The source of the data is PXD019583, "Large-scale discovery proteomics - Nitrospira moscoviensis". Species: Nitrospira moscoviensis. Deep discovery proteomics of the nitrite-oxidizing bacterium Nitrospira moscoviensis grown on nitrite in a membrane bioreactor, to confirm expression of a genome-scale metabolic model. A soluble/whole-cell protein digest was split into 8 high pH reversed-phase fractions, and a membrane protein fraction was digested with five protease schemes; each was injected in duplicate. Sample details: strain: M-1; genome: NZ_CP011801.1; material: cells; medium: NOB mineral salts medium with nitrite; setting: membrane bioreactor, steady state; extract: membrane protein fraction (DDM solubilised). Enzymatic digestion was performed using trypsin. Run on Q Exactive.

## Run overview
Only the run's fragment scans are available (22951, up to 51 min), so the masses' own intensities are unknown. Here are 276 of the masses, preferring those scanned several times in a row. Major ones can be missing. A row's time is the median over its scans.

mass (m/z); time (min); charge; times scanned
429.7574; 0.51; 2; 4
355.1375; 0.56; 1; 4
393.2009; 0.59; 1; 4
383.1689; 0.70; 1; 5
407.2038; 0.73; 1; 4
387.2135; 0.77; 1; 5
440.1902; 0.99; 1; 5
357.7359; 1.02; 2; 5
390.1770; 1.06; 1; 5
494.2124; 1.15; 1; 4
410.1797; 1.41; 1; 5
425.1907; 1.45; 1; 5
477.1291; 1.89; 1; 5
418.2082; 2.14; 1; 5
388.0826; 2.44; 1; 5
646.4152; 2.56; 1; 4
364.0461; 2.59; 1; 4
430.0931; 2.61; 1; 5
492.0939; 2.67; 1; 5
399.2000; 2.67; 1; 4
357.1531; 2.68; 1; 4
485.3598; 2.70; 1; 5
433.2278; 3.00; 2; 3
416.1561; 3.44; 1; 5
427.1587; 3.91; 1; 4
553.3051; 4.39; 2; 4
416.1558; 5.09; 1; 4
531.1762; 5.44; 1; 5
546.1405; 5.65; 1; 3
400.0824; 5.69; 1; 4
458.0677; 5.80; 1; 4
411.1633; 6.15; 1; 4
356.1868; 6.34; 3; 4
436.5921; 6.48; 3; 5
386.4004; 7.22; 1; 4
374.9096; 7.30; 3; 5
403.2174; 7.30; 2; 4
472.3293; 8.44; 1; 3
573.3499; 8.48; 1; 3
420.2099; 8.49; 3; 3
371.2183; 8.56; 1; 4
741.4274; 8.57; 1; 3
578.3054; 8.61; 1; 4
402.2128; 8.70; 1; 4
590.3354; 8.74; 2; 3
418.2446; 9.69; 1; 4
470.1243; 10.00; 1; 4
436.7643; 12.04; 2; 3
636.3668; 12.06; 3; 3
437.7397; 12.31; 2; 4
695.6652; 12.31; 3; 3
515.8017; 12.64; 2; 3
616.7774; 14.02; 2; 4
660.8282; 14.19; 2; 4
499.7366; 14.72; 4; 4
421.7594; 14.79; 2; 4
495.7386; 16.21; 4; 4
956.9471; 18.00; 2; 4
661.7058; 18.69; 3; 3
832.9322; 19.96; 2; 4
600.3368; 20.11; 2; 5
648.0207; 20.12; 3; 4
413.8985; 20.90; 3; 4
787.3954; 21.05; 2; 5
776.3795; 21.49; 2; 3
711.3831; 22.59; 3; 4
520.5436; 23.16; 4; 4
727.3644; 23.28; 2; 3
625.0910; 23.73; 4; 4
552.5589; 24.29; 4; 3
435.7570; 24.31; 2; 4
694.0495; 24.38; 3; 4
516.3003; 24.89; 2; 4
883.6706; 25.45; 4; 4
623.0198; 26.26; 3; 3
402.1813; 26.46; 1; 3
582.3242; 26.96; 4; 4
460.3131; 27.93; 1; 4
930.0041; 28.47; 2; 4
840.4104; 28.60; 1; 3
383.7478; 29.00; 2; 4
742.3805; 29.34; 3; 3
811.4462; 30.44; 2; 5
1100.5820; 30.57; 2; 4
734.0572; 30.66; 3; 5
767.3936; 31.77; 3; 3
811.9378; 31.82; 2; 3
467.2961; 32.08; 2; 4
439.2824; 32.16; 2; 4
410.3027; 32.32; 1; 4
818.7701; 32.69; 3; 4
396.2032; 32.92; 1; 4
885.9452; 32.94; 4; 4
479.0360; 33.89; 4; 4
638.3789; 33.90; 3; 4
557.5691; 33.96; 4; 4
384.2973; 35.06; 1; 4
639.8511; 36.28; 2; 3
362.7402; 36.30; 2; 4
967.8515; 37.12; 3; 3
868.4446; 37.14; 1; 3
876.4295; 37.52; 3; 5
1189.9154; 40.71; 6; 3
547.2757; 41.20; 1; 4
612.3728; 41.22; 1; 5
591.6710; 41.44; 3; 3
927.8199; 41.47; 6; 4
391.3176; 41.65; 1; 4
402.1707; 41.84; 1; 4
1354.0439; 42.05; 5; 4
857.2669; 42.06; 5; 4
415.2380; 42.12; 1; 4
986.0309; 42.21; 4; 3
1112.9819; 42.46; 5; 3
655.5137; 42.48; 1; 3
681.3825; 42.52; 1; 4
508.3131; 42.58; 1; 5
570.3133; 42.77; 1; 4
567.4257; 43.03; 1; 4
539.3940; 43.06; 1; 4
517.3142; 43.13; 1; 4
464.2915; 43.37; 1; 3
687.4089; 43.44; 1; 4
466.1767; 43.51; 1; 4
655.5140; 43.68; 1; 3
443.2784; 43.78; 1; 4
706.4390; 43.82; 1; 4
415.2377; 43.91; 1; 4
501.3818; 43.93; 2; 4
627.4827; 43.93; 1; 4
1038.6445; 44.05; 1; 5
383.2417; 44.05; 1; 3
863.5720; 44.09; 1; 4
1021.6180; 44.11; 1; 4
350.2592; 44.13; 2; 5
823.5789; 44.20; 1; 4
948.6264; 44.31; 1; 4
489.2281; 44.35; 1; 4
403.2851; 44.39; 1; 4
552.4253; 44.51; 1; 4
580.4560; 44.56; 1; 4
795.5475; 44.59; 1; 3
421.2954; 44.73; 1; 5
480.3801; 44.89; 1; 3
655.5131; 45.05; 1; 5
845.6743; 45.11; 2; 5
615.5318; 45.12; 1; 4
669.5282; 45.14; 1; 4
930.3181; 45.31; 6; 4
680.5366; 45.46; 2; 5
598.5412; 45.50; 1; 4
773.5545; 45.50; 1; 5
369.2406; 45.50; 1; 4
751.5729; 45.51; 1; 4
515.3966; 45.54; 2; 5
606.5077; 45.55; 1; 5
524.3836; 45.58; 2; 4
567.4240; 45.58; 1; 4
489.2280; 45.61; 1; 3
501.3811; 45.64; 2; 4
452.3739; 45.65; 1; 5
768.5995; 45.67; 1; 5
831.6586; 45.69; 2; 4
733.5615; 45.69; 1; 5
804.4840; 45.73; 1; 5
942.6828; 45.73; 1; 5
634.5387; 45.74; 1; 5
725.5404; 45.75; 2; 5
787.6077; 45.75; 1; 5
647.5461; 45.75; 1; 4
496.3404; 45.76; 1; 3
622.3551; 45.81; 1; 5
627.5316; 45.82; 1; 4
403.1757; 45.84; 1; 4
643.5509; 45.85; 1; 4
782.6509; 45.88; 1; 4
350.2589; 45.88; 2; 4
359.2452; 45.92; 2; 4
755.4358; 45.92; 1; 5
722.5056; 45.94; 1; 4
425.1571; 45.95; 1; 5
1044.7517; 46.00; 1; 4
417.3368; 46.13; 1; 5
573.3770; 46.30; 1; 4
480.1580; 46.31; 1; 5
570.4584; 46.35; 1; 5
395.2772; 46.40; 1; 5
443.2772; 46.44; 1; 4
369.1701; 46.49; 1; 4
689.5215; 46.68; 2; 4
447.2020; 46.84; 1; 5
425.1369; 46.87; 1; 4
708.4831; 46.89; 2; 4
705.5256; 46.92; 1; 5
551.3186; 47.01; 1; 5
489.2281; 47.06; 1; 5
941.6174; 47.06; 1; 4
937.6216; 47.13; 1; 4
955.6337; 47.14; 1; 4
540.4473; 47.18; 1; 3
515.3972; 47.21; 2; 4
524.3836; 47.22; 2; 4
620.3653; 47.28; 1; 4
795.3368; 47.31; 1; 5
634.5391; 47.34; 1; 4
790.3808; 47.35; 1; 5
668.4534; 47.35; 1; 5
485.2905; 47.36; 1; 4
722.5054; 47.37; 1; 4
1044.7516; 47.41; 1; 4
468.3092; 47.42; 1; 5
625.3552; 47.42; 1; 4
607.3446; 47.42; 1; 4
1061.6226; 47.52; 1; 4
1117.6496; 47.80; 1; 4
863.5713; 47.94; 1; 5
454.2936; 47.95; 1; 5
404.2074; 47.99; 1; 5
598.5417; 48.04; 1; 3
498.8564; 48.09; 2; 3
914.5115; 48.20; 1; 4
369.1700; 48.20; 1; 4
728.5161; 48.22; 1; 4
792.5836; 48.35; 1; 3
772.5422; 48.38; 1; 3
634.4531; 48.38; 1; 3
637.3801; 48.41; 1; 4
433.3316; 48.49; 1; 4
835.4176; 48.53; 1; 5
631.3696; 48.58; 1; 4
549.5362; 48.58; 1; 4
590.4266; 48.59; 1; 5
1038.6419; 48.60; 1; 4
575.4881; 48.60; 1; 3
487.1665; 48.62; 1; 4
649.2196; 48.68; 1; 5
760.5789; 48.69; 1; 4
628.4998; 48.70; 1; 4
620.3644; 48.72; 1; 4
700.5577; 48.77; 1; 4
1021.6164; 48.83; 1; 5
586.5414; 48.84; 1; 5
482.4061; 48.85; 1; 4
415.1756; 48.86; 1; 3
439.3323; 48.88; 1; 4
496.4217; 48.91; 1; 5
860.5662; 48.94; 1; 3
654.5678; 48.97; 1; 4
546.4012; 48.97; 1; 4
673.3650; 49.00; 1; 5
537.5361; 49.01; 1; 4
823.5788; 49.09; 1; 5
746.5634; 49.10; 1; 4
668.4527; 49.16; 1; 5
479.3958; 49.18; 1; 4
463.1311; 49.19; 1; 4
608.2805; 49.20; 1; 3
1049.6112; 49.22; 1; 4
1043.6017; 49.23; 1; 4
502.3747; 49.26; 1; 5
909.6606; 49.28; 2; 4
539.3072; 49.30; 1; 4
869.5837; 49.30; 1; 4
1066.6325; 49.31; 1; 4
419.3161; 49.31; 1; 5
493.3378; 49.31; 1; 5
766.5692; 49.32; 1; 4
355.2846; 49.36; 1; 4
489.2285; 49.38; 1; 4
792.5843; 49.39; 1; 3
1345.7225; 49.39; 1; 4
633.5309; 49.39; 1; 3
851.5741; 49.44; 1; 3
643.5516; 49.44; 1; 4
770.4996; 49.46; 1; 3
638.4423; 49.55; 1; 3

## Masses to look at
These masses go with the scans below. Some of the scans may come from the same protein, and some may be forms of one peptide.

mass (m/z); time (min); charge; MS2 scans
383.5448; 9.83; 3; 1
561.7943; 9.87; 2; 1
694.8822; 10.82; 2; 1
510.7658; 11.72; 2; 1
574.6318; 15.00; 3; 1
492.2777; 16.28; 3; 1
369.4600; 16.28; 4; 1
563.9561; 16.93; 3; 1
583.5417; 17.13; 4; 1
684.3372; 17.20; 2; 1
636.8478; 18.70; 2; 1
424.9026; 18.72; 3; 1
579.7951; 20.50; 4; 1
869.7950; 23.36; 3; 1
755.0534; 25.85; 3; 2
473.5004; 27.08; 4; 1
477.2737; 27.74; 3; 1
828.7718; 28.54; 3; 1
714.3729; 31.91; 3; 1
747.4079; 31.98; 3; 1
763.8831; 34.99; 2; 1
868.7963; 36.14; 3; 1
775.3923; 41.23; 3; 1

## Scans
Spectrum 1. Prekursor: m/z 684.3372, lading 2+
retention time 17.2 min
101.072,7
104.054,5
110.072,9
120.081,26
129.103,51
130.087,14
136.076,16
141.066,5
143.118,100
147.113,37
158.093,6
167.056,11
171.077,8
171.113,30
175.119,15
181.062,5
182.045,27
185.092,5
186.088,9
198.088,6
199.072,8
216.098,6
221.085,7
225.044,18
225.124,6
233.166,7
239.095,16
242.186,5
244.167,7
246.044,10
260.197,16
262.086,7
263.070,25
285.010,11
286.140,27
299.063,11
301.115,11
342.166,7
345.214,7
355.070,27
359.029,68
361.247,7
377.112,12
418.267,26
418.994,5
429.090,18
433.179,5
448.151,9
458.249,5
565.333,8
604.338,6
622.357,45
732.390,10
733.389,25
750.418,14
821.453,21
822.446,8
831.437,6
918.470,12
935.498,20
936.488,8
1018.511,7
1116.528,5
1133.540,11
Marked peaks: {"101.072": "imm(Q)", "104.054": "imm(M)", "120.081": "imm(F)", "129.103": "y1-18", "130.087": "y1-17", "143.118": "a2", "147.113": "y1", "158.093": "int. NA-28", "171.113": "b2", "186.088": "int. NA", "242.186": "y2-18", "260.197": "y2", "262.086": "int. M[Oxidation]N", "263.070": "int. DM[Oxidation]", "286.140": "b3", "361.247": "y3", "377.112": "int. DM[Oxidation]N", "418.267": "y4", "433.179": "b4", "448.151": "int. DM[Oxidation]NA", "565.333": "y5", "622.357": "y6", "733.389": "y7-17", "750.418": "y7", "821.453": "y8", "918.470": "y9-17", "935.498": "y9"}
Assignment: AVDM[Oxidation]NAQGFGTLK (near certain, 99%)

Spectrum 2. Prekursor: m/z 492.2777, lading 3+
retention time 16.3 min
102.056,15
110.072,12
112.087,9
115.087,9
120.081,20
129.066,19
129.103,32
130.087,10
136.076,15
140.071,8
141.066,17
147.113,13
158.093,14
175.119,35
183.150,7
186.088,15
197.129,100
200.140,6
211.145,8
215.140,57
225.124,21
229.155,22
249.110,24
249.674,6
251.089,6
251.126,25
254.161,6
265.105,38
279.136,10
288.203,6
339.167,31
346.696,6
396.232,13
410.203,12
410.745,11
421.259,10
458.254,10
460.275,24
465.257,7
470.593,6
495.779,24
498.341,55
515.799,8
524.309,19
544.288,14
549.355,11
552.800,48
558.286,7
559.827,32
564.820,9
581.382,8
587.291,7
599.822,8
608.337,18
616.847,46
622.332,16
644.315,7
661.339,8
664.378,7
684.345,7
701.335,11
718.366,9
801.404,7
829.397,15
Marked peaks: {"102.056": "a1", "112.087": "imm(R-17)", "120.081": "imm(F)", "129.103": "y1-18", "130.087": "y1-17", "147.113": "y1", "215.140": "a2", "225.124": "b2-18", "339.167": "b3-18", "410.203": "b4-18", "410.745": "y6^2", "460.275": "y7^2", "515.799": "y8-17^2", "524.309": "y8^2", "549.355": "y4", "559.827": "y9^2", "608.337": "y10-17^2", "616.847": "y10^2", "664.378": "y5"}
Assignment: ELNAQVRDFVRK (near certain, 99%)
Likely interfering peptide: RPGFEGGQM[Oxidation]PLIR (3+), giving y1 175.119, b2 254.161, y2 288.203, b4 458.254, y4 498.341, b5 587.291, b6 644.315, b7 701.335, b8 829.397

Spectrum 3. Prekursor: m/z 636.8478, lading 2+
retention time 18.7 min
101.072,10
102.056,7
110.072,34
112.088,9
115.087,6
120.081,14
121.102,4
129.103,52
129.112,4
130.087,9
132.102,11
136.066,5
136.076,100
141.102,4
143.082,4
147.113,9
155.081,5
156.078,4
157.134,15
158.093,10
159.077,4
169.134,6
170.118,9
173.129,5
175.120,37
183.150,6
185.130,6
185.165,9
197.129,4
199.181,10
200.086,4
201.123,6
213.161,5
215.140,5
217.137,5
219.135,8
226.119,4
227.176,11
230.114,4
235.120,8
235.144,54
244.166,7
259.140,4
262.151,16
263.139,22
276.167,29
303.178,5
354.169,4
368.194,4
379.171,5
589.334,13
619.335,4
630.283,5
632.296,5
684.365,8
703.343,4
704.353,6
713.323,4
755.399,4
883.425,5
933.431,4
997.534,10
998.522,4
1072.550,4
Marked peaks: {"102.056": "imm(E)", "112.088": "imm(R-17)", "129.112": "imm(R)", "157.134": "a2", "158.093": "y1-17", "175.120": "y1", "185.130": "b2", "259.140": "y2-17", "276.167": "y2", "589.334": "y5", "684.365": "b6", "704.353": "y6", "755.399": "b7", "997.534": "b9"}
Assignment: ALDRLDALETR (very likely, 90%)

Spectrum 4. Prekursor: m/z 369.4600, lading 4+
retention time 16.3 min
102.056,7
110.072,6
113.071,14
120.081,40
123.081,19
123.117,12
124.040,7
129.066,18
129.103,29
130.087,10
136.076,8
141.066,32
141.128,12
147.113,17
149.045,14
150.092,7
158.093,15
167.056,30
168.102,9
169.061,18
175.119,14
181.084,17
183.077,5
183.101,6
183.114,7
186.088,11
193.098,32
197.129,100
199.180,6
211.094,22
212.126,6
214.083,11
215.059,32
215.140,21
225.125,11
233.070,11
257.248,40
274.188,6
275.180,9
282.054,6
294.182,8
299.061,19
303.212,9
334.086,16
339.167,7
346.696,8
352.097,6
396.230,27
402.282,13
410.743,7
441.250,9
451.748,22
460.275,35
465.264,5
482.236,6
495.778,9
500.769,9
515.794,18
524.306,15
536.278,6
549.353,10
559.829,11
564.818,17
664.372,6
The same neutral mass as scan 2, at another charge and at about the same time. The peaks in common include that scan's y1, y4, y5, y6^2, y7^2, y8^2 and y9^2.
Marked peaks: {"102.056": "a1", "120.081": "imm(F)", "129.103": "y1-18", "130.087": "y1-17", "147.113": "y1", "215.140": "a2", "225.125": "b2-18", "275.180": "y4^2", "303.212": "y2", "339.167": "b3-18", "402.282": "y3", "410.743": "y6^2", "460.275": "y7^2", "515.794": "y8-17^2", "524.306": "y8^2", "549.353": "y4", "559.829": "y9^2", "664.372": "y5"}
Assignment: ELNAQVRDFVRK (near certain, 99%)

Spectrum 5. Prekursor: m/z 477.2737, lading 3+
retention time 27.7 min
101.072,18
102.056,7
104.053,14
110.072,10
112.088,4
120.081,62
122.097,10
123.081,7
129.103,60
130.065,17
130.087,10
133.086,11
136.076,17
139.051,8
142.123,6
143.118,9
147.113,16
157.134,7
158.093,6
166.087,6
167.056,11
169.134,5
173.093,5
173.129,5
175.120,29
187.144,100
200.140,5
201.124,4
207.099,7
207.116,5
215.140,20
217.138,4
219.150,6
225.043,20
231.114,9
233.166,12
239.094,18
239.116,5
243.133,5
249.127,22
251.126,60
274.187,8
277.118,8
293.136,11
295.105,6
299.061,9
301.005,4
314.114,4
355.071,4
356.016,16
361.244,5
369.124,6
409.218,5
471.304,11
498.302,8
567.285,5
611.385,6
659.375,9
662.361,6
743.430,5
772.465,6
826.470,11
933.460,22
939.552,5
Marked peaks: {"101.072": "imm(Q)", "102.056": "imm(E)", "110.072": "imm(H)", "120.081": "imm(F)", "129.103": "y1-18", "130.087": "y1-17", "147.113": "y1", "187.144": "a2", "215.140": "b2", "361.244": "y3", "498.302": "y4", "611.385": "y5", "826.470": "y7", "939.552": "y8"}
Assignment: TLEFLSQIHTLK (near certain, 99%)

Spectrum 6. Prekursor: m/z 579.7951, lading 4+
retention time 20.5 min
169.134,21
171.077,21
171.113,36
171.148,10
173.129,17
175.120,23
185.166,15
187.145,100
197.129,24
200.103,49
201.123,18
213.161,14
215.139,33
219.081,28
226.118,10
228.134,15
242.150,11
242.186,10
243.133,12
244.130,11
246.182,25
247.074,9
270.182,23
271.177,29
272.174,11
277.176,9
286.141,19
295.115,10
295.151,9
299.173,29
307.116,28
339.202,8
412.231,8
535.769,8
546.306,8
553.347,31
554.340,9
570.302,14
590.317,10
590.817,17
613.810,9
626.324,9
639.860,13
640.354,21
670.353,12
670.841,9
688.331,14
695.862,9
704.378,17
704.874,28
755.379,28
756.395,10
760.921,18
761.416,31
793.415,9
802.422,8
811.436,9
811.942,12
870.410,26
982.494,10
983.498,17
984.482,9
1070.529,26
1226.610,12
Marked peaks: {"171.113": "b2", "246.182": "y2", "286.141": "b3", "295.151": "y7^3", "626.324": "y5", "755.379": "y6", "756.395": "y13-17^2", "793.415": "y14^2", "982.494": "y8", "983.498": "y8 13C"}
Assignment: AVDMNAQGFGTLKVQEHQDVK with an M+1 precursor (very likely, 90%)

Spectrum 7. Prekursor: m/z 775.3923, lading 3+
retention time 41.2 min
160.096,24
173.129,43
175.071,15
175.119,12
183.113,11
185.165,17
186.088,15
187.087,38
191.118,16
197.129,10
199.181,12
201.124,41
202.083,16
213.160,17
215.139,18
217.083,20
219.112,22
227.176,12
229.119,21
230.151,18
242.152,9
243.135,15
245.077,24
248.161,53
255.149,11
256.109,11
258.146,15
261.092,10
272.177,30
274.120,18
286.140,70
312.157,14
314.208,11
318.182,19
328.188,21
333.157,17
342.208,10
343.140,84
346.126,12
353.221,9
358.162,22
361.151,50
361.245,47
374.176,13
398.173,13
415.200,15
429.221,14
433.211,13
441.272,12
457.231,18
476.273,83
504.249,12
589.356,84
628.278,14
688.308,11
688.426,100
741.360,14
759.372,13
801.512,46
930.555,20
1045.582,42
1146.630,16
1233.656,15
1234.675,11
Marked peaks: {"175.071": "b2", "185.165": "int. LV-28", "186.088": "int. AN", "191.118": "int. FA-28", "197.129": "int. LT-18", "201.124": "int. ID-28", "202.083": "int. NS", "213.160": "int. LV", "215.139": "int. LT", "217.083": "int. TD", "219.112": "int. FA", "229.119": "int. ID", "230.151": "y2-18", "243.135": "int. EL", "245.077": "int. DE", "248.161": "y2", "256.109": "int. SW-18", "274.120": "int. SW", "286.140": "int. IDG", "318.182": "int. GLF", "328.188": "int. VLD", "333.157": "a3", "343.140": "b3-18", "346.126": "int. TDE", "358.162": "int. DEL", "361.151": "b3", "361.245": "y3", "415.200": "int. WID", "433.211": "int. DGLF", "441.272": "int. LVLD", "457.231": "int. DELV", "476.273": "y4", "589.356": "y5", "628.278": "b6-18", "688.426": "y6", "741.360": "b7-18", "759.372": "b7", "801.512": "y7", "930.555": "y8", "1045.582": "y9", "1146.630": "y10", "1233.656": "y11"}
Assignment: SSWIDGLFANSTDELVLDLTK (near certain, 99%)

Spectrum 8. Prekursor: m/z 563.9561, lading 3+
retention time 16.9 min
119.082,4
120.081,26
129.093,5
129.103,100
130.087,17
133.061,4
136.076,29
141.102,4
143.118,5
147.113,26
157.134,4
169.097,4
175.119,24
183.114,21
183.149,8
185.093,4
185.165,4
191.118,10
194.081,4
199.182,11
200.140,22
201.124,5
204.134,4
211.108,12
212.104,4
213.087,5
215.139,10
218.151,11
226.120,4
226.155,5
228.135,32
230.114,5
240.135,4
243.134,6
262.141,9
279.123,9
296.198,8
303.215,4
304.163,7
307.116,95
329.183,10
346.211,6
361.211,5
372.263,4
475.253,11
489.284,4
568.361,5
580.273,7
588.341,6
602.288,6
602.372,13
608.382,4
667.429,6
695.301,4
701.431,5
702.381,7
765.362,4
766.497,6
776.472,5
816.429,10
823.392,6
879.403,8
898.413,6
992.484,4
Marked peaks: {"129.103": "y1-18", "130.087": "y1-17", "147.113": "y1", "200.140": "a2", "201.124": "y2-17", "211.108": "b2-17", "218.151": "y2", "228.135": "b2", "329.183": "y3-17", "346.211": "y3", "475.253": "y4", "588.341": "y5", "602.288": "y10-17^2", "702.381": "y6", "816.429": "y7"}
Assignment: LNLEEM[Oxidation]KNNLEQAK (near certain, 99%)
Likely interfering peptide: RLGLQVVVDK (2+), giving y2 262.141, y3 361.211, b5 568.361, b6 667.429, b7 766.497

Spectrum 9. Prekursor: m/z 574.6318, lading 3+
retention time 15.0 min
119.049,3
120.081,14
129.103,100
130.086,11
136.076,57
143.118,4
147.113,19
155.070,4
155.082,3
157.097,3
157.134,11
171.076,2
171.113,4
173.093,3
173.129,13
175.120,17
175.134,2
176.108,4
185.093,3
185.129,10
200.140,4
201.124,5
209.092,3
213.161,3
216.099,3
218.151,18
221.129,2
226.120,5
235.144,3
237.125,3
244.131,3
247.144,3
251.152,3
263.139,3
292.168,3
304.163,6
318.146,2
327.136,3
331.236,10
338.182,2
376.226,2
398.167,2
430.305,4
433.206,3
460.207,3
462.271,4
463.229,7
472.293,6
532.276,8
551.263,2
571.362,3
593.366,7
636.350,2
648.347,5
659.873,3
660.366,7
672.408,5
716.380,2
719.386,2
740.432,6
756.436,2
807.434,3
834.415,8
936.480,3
Marked peaks: {"129.103": "y1-18", "130.086": "y1-17", "136.076": "imm(Y)", "147.113": "y1", "200.140": "y2-18", "201.124": "y2-17", "218.151": "y2", "292.168": "b2", "331.236": "y3", "376.226": "int. YVL", "430.305": "y4", "433.206": "b7^2", "460.207": "int. DDKT", "593.366": "y5", "756.436": "y6"}
Assignment: YKDDKTNTYYVLAK (near certain, 99%)

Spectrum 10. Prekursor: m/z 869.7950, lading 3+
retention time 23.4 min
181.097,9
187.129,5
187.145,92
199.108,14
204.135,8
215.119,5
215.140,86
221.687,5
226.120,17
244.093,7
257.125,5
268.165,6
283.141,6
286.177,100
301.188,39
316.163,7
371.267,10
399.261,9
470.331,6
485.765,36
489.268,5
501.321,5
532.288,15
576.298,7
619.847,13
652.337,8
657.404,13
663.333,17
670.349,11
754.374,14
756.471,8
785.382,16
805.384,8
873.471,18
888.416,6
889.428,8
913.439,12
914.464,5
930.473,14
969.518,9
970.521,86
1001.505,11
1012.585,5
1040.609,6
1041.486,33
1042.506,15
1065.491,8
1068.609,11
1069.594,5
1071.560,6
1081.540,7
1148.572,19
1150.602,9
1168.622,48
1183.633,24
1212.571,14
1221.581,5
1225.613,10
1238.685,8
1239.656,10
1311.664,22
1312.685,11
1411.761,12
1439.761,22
Marked peaks: {"181.097": "int. PT-18", "187.145": "a2", "199.108": "int. PT", "204.135": "y2", "215.140": "b2", "226.120": "int. QP", "244.093": "int. DQ", "257.125": "int. QQ", "268.165": "b3-18", "286.177": "b3", "301.188": "y3", "371.267": "a4", "399.261": "b4", "485.765": "y10^2", "489.268": "y5", "576.298": "y6", "663.333": "y7", "670.349": "int. PDRTTV", "873.471": "y9", "970.521": "y10", "1040.609": "a10", "1068.609": "b10", "1168.622": "y12", "1183.633": "b11", "1411.761": "a13", "1439.761": "b13"}
Assignment: TLALPDRTTVDQQPTPPLSSTSPGK (near certain, 99%)

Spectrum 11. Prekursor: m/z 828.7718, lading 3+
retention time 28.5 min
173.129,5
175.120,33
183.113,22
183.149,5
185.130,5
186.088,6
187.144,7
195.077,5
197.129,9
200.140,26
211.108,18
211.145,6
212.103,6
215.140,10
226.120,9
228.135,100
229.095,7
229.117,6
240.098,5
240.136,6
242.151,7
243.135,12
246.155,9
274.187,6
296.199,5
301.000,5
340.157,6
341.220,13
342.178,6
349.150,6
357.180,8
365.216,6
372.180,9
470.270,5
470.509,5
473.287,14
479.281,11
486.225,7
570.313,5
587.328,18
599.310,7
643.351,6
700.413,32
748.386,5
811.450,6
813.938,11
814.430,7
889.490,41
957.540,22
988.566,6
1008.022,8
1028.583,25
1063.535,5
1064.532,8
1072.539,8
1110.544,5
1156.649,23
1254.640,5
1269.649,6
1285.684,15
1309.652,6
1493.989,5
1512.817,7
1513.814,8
Marked peaks: {"175.120": "y1", "186.088": "int. NA", "200.140": "a2", "211.108": "b2-17", "215.140": "int. LE-28", "228.135": "b2", "229.095": "int. NN", "243.135": "int. LE", "274.187": "y2", "341.220": "b3", "342.178": "int. NNL", "357.180": "int. NLE", "372.180": "int. LEE", "470.270": "b4", "473.287": "y4", "479.281": "y8^2", "486.225": "int. NLEE", "570.313": "y10-17^2", "587.328": "y5", "599.310": "b5", "643.351": "y11^2", "700.413": "y6", "748.386": "y13-17^2", "811.450": "y7-18", "813.938": "y14^2", "957.540": "y8", "1008.022": "y17^2", "1028.583": "y9", "1063.535": "y18-18^2", "1072.539": "y18^2", "1156.649": "y10", "1285.684": "y11", "1512.817": "y13", "1513.814": "y13 13C"}
Assignment: LNLEEMKNNLEQAKELNAQVR (near certain, 99%)

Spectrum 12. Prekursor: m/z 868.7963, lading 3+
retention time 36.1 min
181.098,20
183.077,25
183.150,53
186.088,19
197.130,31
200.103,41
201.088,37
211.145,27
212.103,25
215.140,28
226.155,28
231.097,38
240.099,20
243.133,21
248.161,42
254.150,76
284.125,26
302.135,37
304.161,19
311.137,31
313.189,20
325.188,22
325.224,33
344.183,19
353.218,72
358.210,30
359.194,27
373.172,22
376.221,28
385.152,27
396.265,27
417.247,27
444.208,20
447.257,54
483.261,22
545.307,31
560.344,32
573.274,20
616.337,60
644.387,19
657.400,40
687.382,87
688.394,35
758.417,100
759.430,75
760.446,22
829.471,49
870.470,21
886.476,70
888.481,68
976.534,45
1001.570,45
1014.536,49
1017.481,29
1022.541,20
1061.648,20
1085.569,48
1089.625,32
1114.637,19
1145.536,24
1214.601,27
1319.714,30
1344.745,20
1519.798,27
Marked peaks: {"284.125": "int. TEA-18", "302.135": "int. TEA", "304.161": "y2", "313.189": "int. AQL", "344.183": "int. LTE", "417.247": "y3", "545.307": "y4", "616.337": "y5", "644.387": "b5", "687.382": "y6", "758.417": "y7", "829.471": "b7", "886.476": "y8", "976.534": "b8", "1014.536": "y9", "1085.569": "y10", "1089.625": "b9", "1214.601": "y11", "1319.714": "b11", "1519.798": "b13"}
Assignment: FRVQIGQFLTEAEAQQAAAQLER (near certain, 99%)

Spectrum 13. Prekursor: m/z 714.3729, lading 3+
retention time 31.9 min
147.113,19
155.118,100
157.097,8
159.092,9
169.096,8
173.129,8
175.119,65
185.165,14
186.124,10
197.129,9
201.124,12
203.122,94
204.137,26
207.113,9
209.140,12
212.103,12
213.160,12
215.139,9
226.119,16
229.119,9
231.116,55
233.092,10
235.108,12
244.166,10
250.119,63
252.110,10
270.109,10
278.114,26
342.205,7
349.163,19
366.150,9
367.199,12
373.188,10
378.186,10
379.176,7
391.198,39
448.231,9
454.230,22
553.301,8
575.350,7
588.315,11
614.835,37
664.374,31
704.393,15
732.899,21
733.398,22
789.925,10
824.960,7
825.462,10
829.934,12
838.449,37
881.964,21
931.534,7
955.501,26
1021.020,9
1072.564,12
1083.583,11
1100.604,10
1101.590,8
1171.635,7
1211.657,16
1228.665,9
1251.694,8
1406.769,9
Marked peaks: -
Assignment: unassigned
Some peaks fit a peptide that may have been co-isolated: NYLVELGVGANRLSVVSYGK (3+), giving y1 147.113, b2 278.114, y3 367.199, b3 391.198, y4 454.230, y5 553.301, y14 1406.769

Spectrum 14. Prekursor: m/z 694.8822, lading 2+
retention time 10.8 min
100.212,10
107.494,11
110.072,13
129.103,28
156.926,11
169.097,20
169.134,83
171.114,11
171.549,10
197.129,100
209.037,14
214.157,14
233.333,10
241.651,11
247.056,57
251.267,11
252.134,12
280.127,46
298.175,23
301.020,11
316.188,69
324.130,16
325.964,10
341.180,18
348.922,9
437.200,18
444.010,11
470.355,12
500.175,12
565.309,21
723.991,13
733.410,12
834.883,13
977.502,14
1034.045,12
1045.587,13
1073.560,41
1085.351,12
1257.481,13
Marked peaks: {"110.072": "imm(H)", "298.175": "y3-18", "316.188": "y3", "324.130": "int. HAD", "341.180": "int. APTA", "565.309": "b5", "733.410": "b7", "1073.560": "b11"}
Assignment: IKHADPAPTAAPVT (toss-up, 60%)

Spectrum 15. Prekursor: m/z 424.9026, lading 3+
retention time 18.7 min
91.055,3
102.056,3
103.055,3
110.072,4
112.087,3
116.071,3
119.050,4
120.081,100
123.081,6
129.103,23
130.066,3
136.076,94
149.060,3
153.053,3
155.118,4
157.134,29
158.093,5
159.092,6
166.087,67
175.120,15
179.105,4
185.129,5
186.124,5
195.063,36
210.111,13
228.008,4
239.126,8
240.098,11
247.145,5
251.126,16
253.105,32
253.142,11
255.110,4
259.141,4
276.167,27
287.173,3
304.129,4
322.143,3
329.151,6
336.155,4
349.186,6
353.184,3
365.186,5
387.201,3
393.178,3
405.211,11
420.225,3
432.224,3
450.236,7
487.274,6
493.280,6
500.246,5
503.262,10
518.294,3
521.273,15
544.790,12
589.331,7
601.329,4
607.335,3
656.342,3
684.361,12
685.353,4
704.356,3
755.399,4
The same neutral mass as scan 3, at another charge and at about the same time. Recurring here: that scan's b2, b6, b7, y1, y2, y5 and y6.
Marked peaks: {"102.056": "imm(E)", "112.087": "imm(R-17)", "157.134": "a2", "158.093": "y1-17", "175.120": "y1", "185.129": "b2", "259.141": "y2-17", "276.167": "y2", "387.201": "y3-18", "405.211": "y3", "487.274": "y8^2", "500.246": "int. DRLD", "518.294": "y4", "544.790": "y9^2", "589.331": "y5", "601.329": "y10^2", "684.361": "b6", "704.356": "y6", "755.399": "b7"}
Assignment: ALDRLDALETR (near certain, 99%)

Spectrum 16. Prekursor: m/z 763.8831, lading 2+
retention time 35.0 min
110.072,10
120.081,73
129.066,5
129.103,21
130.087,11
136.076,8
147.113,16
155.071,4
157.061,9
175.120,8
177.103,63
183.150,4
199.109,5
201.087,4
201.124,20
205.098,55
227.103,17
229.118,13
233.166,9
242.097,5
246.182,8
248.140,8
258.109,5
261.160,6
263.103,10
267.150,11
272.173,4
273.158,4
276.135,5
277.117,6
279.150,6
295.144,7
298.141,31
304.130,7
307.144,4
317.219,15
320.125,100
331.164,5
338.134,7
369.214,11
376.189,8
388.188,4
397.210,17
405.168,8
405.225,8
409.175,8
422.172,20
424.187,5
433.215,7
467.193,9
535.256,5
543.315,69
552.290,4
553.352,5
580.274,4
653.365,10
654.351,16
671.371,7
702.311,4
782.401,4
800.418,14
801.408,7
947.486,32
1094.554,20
Marked peaks: {"120.081": "imm(F)", "129.103": "y1-18", "130.087": "y1-17", "147.113": "y1", "177.103": "a2", "199.109": "int. PE-28", "201.087": "int. EA", "201.124": "int. DL-28", "205.098": "b2", "227.103": "int. PE", "229.118": "int. DL", "233.166": "int. LF-28", "246.182": "y2", "258.109": "int. EQ", "261.160": "int. LF", "263.103": "int. FD", "267.150": "int. FF-28", "277.117": "int. FE", "295.144": "int. FF", "298.141": "int. PEA", "317.219": "y3", "320.125": "b3", "376.189": "int. FDL", "397.210": "int. PEAV", "424.187": "int. FFE", "543.315": "y5", "580.274": "b5", "653.365": "y6-18", "654.351": "y6-17", "671.371": "y6", "782.401": "y7-18", "800.418": "y7", "947.486": "y8", "1094.554": "y9"}
Assignment: GFDLFFEQPEAVK (near certain, 99%)

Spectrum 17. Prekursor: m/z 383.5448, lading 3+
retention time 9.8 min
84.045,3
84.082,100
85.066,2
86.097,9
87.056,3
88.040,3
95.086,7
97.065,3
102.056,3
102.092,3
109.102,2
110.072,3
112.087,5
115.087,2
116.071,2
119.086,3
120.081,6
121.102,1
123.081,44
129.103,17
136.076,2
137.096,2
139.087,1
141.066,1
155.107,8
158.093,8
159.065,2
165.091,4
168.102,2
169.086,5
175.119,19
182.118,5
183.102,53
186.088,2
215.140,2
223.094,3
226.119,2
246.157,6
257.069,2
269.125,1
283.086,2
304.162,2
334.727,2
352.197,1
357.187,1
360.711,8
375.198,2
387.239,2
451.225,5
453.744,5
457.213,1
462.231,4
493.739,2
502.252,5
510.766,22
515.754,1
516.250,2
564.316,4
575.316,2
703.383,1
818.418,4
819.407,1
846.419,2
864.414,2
Marked peaks: {"84.045": "imm(E-18)", "84.082": "imm(K-17)", "86.097": "imm(L/I)", "87.056": "imm(N)", "88.040": "imm(D)", "102.056": "imm(E)", "112.087": "imm(R-17)", "120.081": "imm(F)", "158.093": "y1-17", "175.119": "y1", "226.119": "y3^2", "304.162": "y2", "352.197": "y5-17^2", "360.711": "y5^2", "453.744": "y7^2", "457.213": "int. NADR", "502.252": "y8-17^2", "510.766": "y8^2", "564.316": "y4", "703.383": "y5-17", "818.418": "y6-17"}
Assignment: KNADRLFER (near certain, 99%)

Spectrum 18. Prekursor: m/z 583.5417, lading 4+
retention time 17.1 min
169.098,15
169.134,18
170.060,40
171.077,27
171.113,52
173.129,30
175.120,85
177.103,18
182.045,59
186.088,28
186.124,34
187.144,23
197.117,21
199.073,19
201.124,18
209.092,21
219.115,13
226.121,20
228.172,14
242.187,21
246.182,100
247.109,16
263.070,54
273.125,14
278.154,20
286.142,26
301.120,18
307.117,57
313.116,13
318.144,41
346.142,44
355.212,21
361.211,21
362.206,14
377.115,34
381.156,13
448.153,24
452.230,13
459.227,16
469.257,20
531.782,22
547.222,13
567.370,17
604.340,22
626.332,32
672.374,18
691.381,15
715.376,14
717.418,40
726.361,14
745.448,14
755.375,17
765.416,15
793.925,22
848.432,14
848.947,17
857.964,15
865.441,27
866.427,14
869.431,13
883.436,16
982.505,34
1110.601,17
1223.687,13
Against scan 1, the neutral mass is about 963.48 Da heavier. The peaks in common include scan 1's b2 and b3. Shifted by that mass: scan 1's y1 to 1110.601 (y9 here), y2 to 1223.687 (y10 here).
Marked peaks: {"171.113": "b2", "228.172": "y2-18", "246.182": "y2", "286.142": "b3", "361.211": "y3", "377.115": "int. DM[Oxidation]N", "381.156": "int. HQD", "448.153": "int. DM[Oxidation]NA", "547.222": "b5", "626.332": "y5", "691.381": "y12^2", "755.375": "y6", "848.947": "y15-17^2", "883.436": "y7", "982.505": "y8", "1110.601": "y9", "1223.687": "y10"}
Assignment: AVDM[Oxidation]NAQGFGTLKVQEHQDVK (near certain, 99%)

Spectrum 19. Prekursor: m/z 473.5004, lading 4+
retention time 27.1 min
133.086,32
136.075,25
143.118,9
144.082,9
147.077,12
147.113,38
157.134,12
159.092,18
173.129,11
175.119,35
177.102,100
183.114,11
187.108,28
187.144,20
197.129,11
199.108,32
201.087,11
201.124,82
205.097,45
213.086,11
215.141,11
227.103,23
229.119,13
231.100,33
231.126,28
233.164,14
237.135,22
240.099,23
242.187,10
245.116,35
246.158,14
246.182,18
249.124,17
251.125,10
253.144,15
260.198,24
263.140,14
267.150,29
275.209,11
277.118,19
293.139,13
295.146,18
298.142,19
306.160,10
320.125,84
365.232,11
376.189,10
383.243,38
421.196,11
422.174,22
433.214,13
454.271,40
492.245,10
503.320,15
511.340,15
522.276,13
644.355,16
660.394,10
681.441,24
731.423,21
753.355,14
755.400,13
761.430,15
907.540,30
Compared with scan 16, this peptide measures about 364.22 Da heavier. Shared peaks include scan 16's b2, b3, y1 and y2. Shifted by that mass: that scan's y3 to 681.441 (y6 here), y5 to 907.540 (y8 here).
Marked peaks: {"147.113": "y1", "177.102": "a2", "205.097": "b2", "246.182": "y2", "298.142": "int. PEA", "320.125": "b3", "365.232": "y3-18", "376.189": "int. FDL", "383.243": "y3", "433.214": "b4", "454.271": "y8^2", "511.340": "y4", "681.441": "y6", "907.540": "y8"}
Assignment: GFDLFFEQPEAVKHVK (near certain, 99%)

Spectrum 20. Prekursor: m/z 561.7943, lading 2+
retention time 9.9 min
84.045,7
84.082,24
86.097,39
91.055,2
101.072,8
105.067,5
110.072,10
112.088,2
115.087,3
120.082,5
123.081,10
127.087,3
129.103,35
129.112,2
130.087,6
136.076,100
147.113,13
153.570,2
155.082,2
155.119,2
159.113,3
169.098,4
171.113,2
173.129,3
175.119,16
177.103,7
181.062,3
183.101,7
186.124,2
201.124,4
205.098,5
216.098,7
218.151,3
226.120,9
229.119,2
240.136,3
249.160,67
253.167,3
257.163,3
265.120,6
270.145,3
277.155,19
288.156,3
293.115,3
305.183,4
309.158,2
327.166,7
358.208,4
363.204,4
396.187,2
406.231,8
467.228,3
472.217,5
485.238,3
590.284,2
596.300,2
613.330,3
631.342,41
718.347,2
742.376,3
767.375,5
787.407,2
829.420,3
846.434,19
Marked peaks: {"84.045": "imm(Q-17)", "84.082": "imm(K-17)", "86.097": "imm(L/I)", "101.072": "imm(Q)", "129.103": "y1-18", "130.087": "y1-17", "136.076": "imm(Y)", "147.113": "y1", "201.124": "y2-17", "216.098": "int. SQ", "218.151": "y2", "226.120": "int. QP", "249.160": "a2", "277.155": "b2", "288.156": "y3-17", "305.183": "y3", "309.158": "int. PQT-18", "327.166": "int. PQT", "406.231": "y4", "485.238": "int. PQTSA", "613.330": "y6-18", "631.342": "y6", "742.376": "y7-17", "846.434": "y8"}
Assignment: YLSQPQTSAK (near certain, 99%)

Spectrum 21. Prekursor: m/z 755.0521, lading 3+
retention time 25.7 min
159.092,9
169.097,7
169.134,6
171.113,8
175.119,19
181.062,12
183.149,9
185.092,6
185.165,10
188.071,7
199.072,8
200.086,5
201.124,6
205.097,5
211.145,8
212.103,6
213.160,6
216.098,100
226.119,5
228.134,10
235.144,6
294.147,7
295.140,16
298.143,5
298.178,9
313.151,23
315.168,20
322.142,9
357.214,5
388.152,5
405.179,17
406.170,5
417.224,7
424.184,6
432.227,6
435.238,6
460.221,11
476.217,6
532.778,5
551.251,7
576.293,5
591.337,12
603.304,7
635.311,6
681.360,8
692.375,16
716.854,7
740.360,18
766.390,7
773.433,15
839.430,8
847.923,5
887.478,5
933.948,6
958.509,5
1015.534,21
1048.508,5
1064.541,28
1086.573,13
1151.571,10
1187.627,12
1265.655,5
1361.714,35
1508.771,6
Marked peaks: {"159.092": "imm(W)", "175.119": "y1", "183.149": "int. PL-28", "185.092": "int. PS", "199.072": "b2-17", "201.124": "int. LS", "211.145": "int. PL", "216.098": "b2", "226.119": "int. QP", "228.134": "int. QV", "295.140": "int. QPS-18", "298.143": "b3-17", "298.178": "int. PLS", "313.151": "int. QPS", "315.168": "b3", "417.224": "y3", "460.221": "int. PSQF", "532.778": "y8^2", "576.293": "y9^2", "603.304": "y4", "681.360": "y11^2", "740.360": "y5", "839.430": "y6", "1015.534": "y17-18^2", "1064.541": "y8", "1151.571": "y9", "1361.714": "y11", "1508.771": "y12"}
Assignment: SQVQPSQFPLSPQVHWQNR (near certain, 99%)

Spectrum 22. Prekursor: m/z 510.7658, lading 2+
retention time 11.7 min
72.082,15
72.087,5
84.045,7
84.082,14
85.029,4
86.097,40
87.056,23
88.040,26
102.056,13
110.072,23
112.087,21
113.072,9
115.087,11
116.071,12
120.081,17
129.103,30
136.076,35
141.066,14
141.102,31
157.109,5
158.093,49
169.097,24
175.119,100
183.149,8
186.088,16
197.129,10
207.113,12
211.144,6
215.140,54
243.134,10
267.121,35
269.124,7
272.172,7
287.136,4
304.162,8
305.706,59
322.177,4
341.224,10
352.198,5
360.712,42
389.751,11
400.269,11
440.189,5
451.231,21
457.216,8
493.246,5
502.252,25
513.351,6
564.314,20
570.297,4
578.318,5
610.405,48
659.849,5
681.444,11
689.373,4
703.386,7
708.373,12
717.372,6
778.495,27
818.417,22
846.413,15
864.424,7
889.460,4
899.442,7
Relative to scan 17, this peptide measures about 128.10 Da lighter. Shared peaks include scan 17's y1, y2, y4 and y5^2.
Marked peaks: {"84.045": "imm(E-18)", "86.097": "imm(L/I)", "87.056": "a1", "88.040": "imm(D)", "102.056": "imm(E)", "112.087": "imm(R-17)", "120.081": "imm(F)", "157.109": "y1-18", "158.093": "a2", "175.119": "y1", "186.088": "b2", "287.136": "y2-17", "304.162": "y2", "352.198": "y5-17^2", "360.712": "y5^2", "440.189": "b4-17", "451.231": "y3", "457.216": "b4", "502.252": "precursor-17^2", "564.314": "y4", "570.297": "b5", "689.373": "a6", "703.386": "y5-17", "717.372": "b6", "818.417": "y6-17", "846.413": "b7", "889.460": "y7-17"}
Assignment: NADRLFER (near certain, 99%)
Likely interfering peptide: ELPAPIKPR (2+), giving b2 243.134, y2 272.172, y3 400.269, y4 513.351, y5 610.405, y6 681.444, y7 778.495

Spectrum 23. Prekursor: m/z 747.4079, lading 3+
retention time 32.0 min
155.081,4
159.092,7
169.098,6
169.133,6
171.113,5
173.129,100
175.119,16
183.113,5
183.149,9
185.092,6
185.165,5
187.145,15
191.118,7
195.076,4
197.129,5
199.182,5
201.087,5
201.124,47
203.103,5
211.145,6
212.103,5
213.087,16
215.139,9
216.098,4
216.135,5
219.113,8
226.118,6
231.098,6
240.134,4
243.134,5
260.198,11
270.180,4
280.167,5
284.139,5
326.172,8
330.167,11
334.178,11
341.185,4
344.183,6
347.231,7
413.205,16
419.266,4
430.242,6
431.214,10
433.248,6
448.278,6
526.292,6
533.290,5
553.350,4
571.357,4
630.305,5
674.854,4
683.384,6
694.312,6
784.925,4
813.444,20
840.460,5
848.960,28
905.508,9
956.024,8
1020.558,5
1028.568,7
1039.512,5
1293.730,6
Marked peaks: {"173.129": "a2", "183.113": "b2-18", "183.149": "int. PL-28", "187.145": "int. TI-28", "191.118": "int. FA-28", "197.129": "int. TI-18", "201.124": "b2", "203.103": "int. ET-28", "211.145": "int. PL", "212.103": "int. NP", "213.087": "int. ET-18", "215.139": "int. TI", "219.113": "int. FA", "231.098": "int. ET", "243.134": "int. LE", "260.198": "y2", "326.172": "int. LET-18", "330.167": "b3", "344.183": "int. LET", "347.231": "y3", "413.205": "b4-18", "431.214": "b4", "448.278": "y4", "526.292": "b5-18", "784.925": "y14^2", "813.444": "y15^2", "840.460": "y16-17^2", "848.960": "y16^2", "905.508": "y17^2", "956.024": "y18^2", "1020.558": "y19^2", "1293.730": "y11"}
Assignment: SLETIAGGFAHEVRNPLTSIK (near certain, 99%)

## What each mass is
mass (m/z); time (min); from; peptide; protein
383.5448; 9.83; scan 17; KNADRLFER; Lipoprotein (A0A0K2GG27)
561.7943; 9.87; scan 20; YLSQPQTSAK; Lipoprotein (A0A0K2GAC5)
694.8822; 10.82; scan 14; IKHADPAPTAAPVT (uncertain); Lipoprotein (A0A0K2GAC5), if the peptide is right
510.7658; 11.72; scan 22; NADRLFER; Lipoprotein (A0A0K2GG27)
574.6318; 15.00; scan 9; YKDDKTNTYYVLAK; Lipoprotein (A0A0K2GG27)
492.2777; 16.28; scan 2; ELNAQVRDFVRK; Lipoprotein (A0A0K2GG27)
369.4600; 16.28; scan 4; ELNAQVRDFVRK; Lipoprotein (A0A0K2GG27)
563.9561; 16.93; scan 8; LNLEEM[Oxidation]KNNLEQAK; Lipoprotein (A0A0K2GG27)
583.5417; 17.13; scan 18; AVDM[Oxidation]NAQGFGTLKVQEHQDVK; Putative nitrite oxidoreductase, membrane subunit (A0A0K2G877)
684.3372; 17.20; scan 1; AVDM[Oxidation]NAQGFGTLK; Putative nitrite oxidoreductase, membrane subunit (A0A0K2G877)
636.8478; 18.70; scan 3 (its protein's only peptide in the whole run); ALDRLDALETR; Putative Cell division protein ZapB (A0A0K2GHV9) (rests on one peptide)
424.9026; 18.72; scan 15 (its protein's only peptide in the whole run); ALDRLDALETR; Putative Cell division protein ZapB (A0A0K2GHV9) (rests on one peptide)
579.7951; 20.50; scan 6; AVDMNAQGFGTLKVQEHQDVK with an M+1 precursor; Putative nitrite oxidoreductase, membrane subunit (A0A0K2G877)
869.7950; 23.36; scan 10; TLALPDRTTVDQQPTPPLSSTSPGK; histidine kinase (A0A0K2GAB1)
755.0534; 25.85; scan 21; SQVQPSQFPLSPQVHWQNR; Putative nitrite oxidoreductase, membrane subunit (A0A0K2G877)
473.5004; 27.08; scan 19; GFDLFFEQPEAVKHVK; Lipoprotein (A0A0K2GAC5)
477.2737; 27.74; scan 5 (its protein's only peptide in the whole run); TLEFLSQIHTLK; Putative Helicase (C-terminal) (A0A0K2GCZ6) (rests on one peptide)
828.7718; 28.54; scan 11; LNLEEMKNNLEQAKELNAQVR; Lipoprotein (A0A0K2GG27)
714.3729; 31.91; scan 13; not assigned; -
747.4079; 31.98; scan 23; SLETIAGGFAHEVRNPLTSIK; histidine kinase (A0A0K2GAB1)
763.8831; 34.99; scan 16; GFDLFFEQPEAVK; Lipoprotein (A0A0K2GAC5)
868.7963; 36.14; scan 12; FRVQIGQFLTEAEAQQAAAQLER; rlpA
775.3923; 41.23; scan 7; SSWIDGLFANSTDELVLDLTK; Lipoprotein (A0A0K2GAC5)

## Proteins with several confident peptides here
- Scans 1, 6, 18 and 21: 3 peptides of Putative nitrite oxidoreductase, membrane subunit (NITMOv2_0740, A0A0K2G877). These scans cover residues 60-78 and 154-174 of its 279 residues.
- Scans 2, 4, 8, 9, 11, 17 and 22: 6 peptides of Lipoprotein (NITMOv2_3178, A0A0K2GG27). These scans cover residues 130-177 of its 188 residues.
- Scans 7, 16, 19 and 20: 4 peptides of Lipoprotein (NITMOv2_1474, A0A0K2GAC5). These scans cover residues 127-136 and 184-220 of its 234 residues. Scan 14 may belong here too.
- Scans 10 and 23: 2 peptides of histidine kinase (NITMOv2_1387, A0A0K2GAB1). These scans cover residues 485-505 and 703-727 of its 747 residues.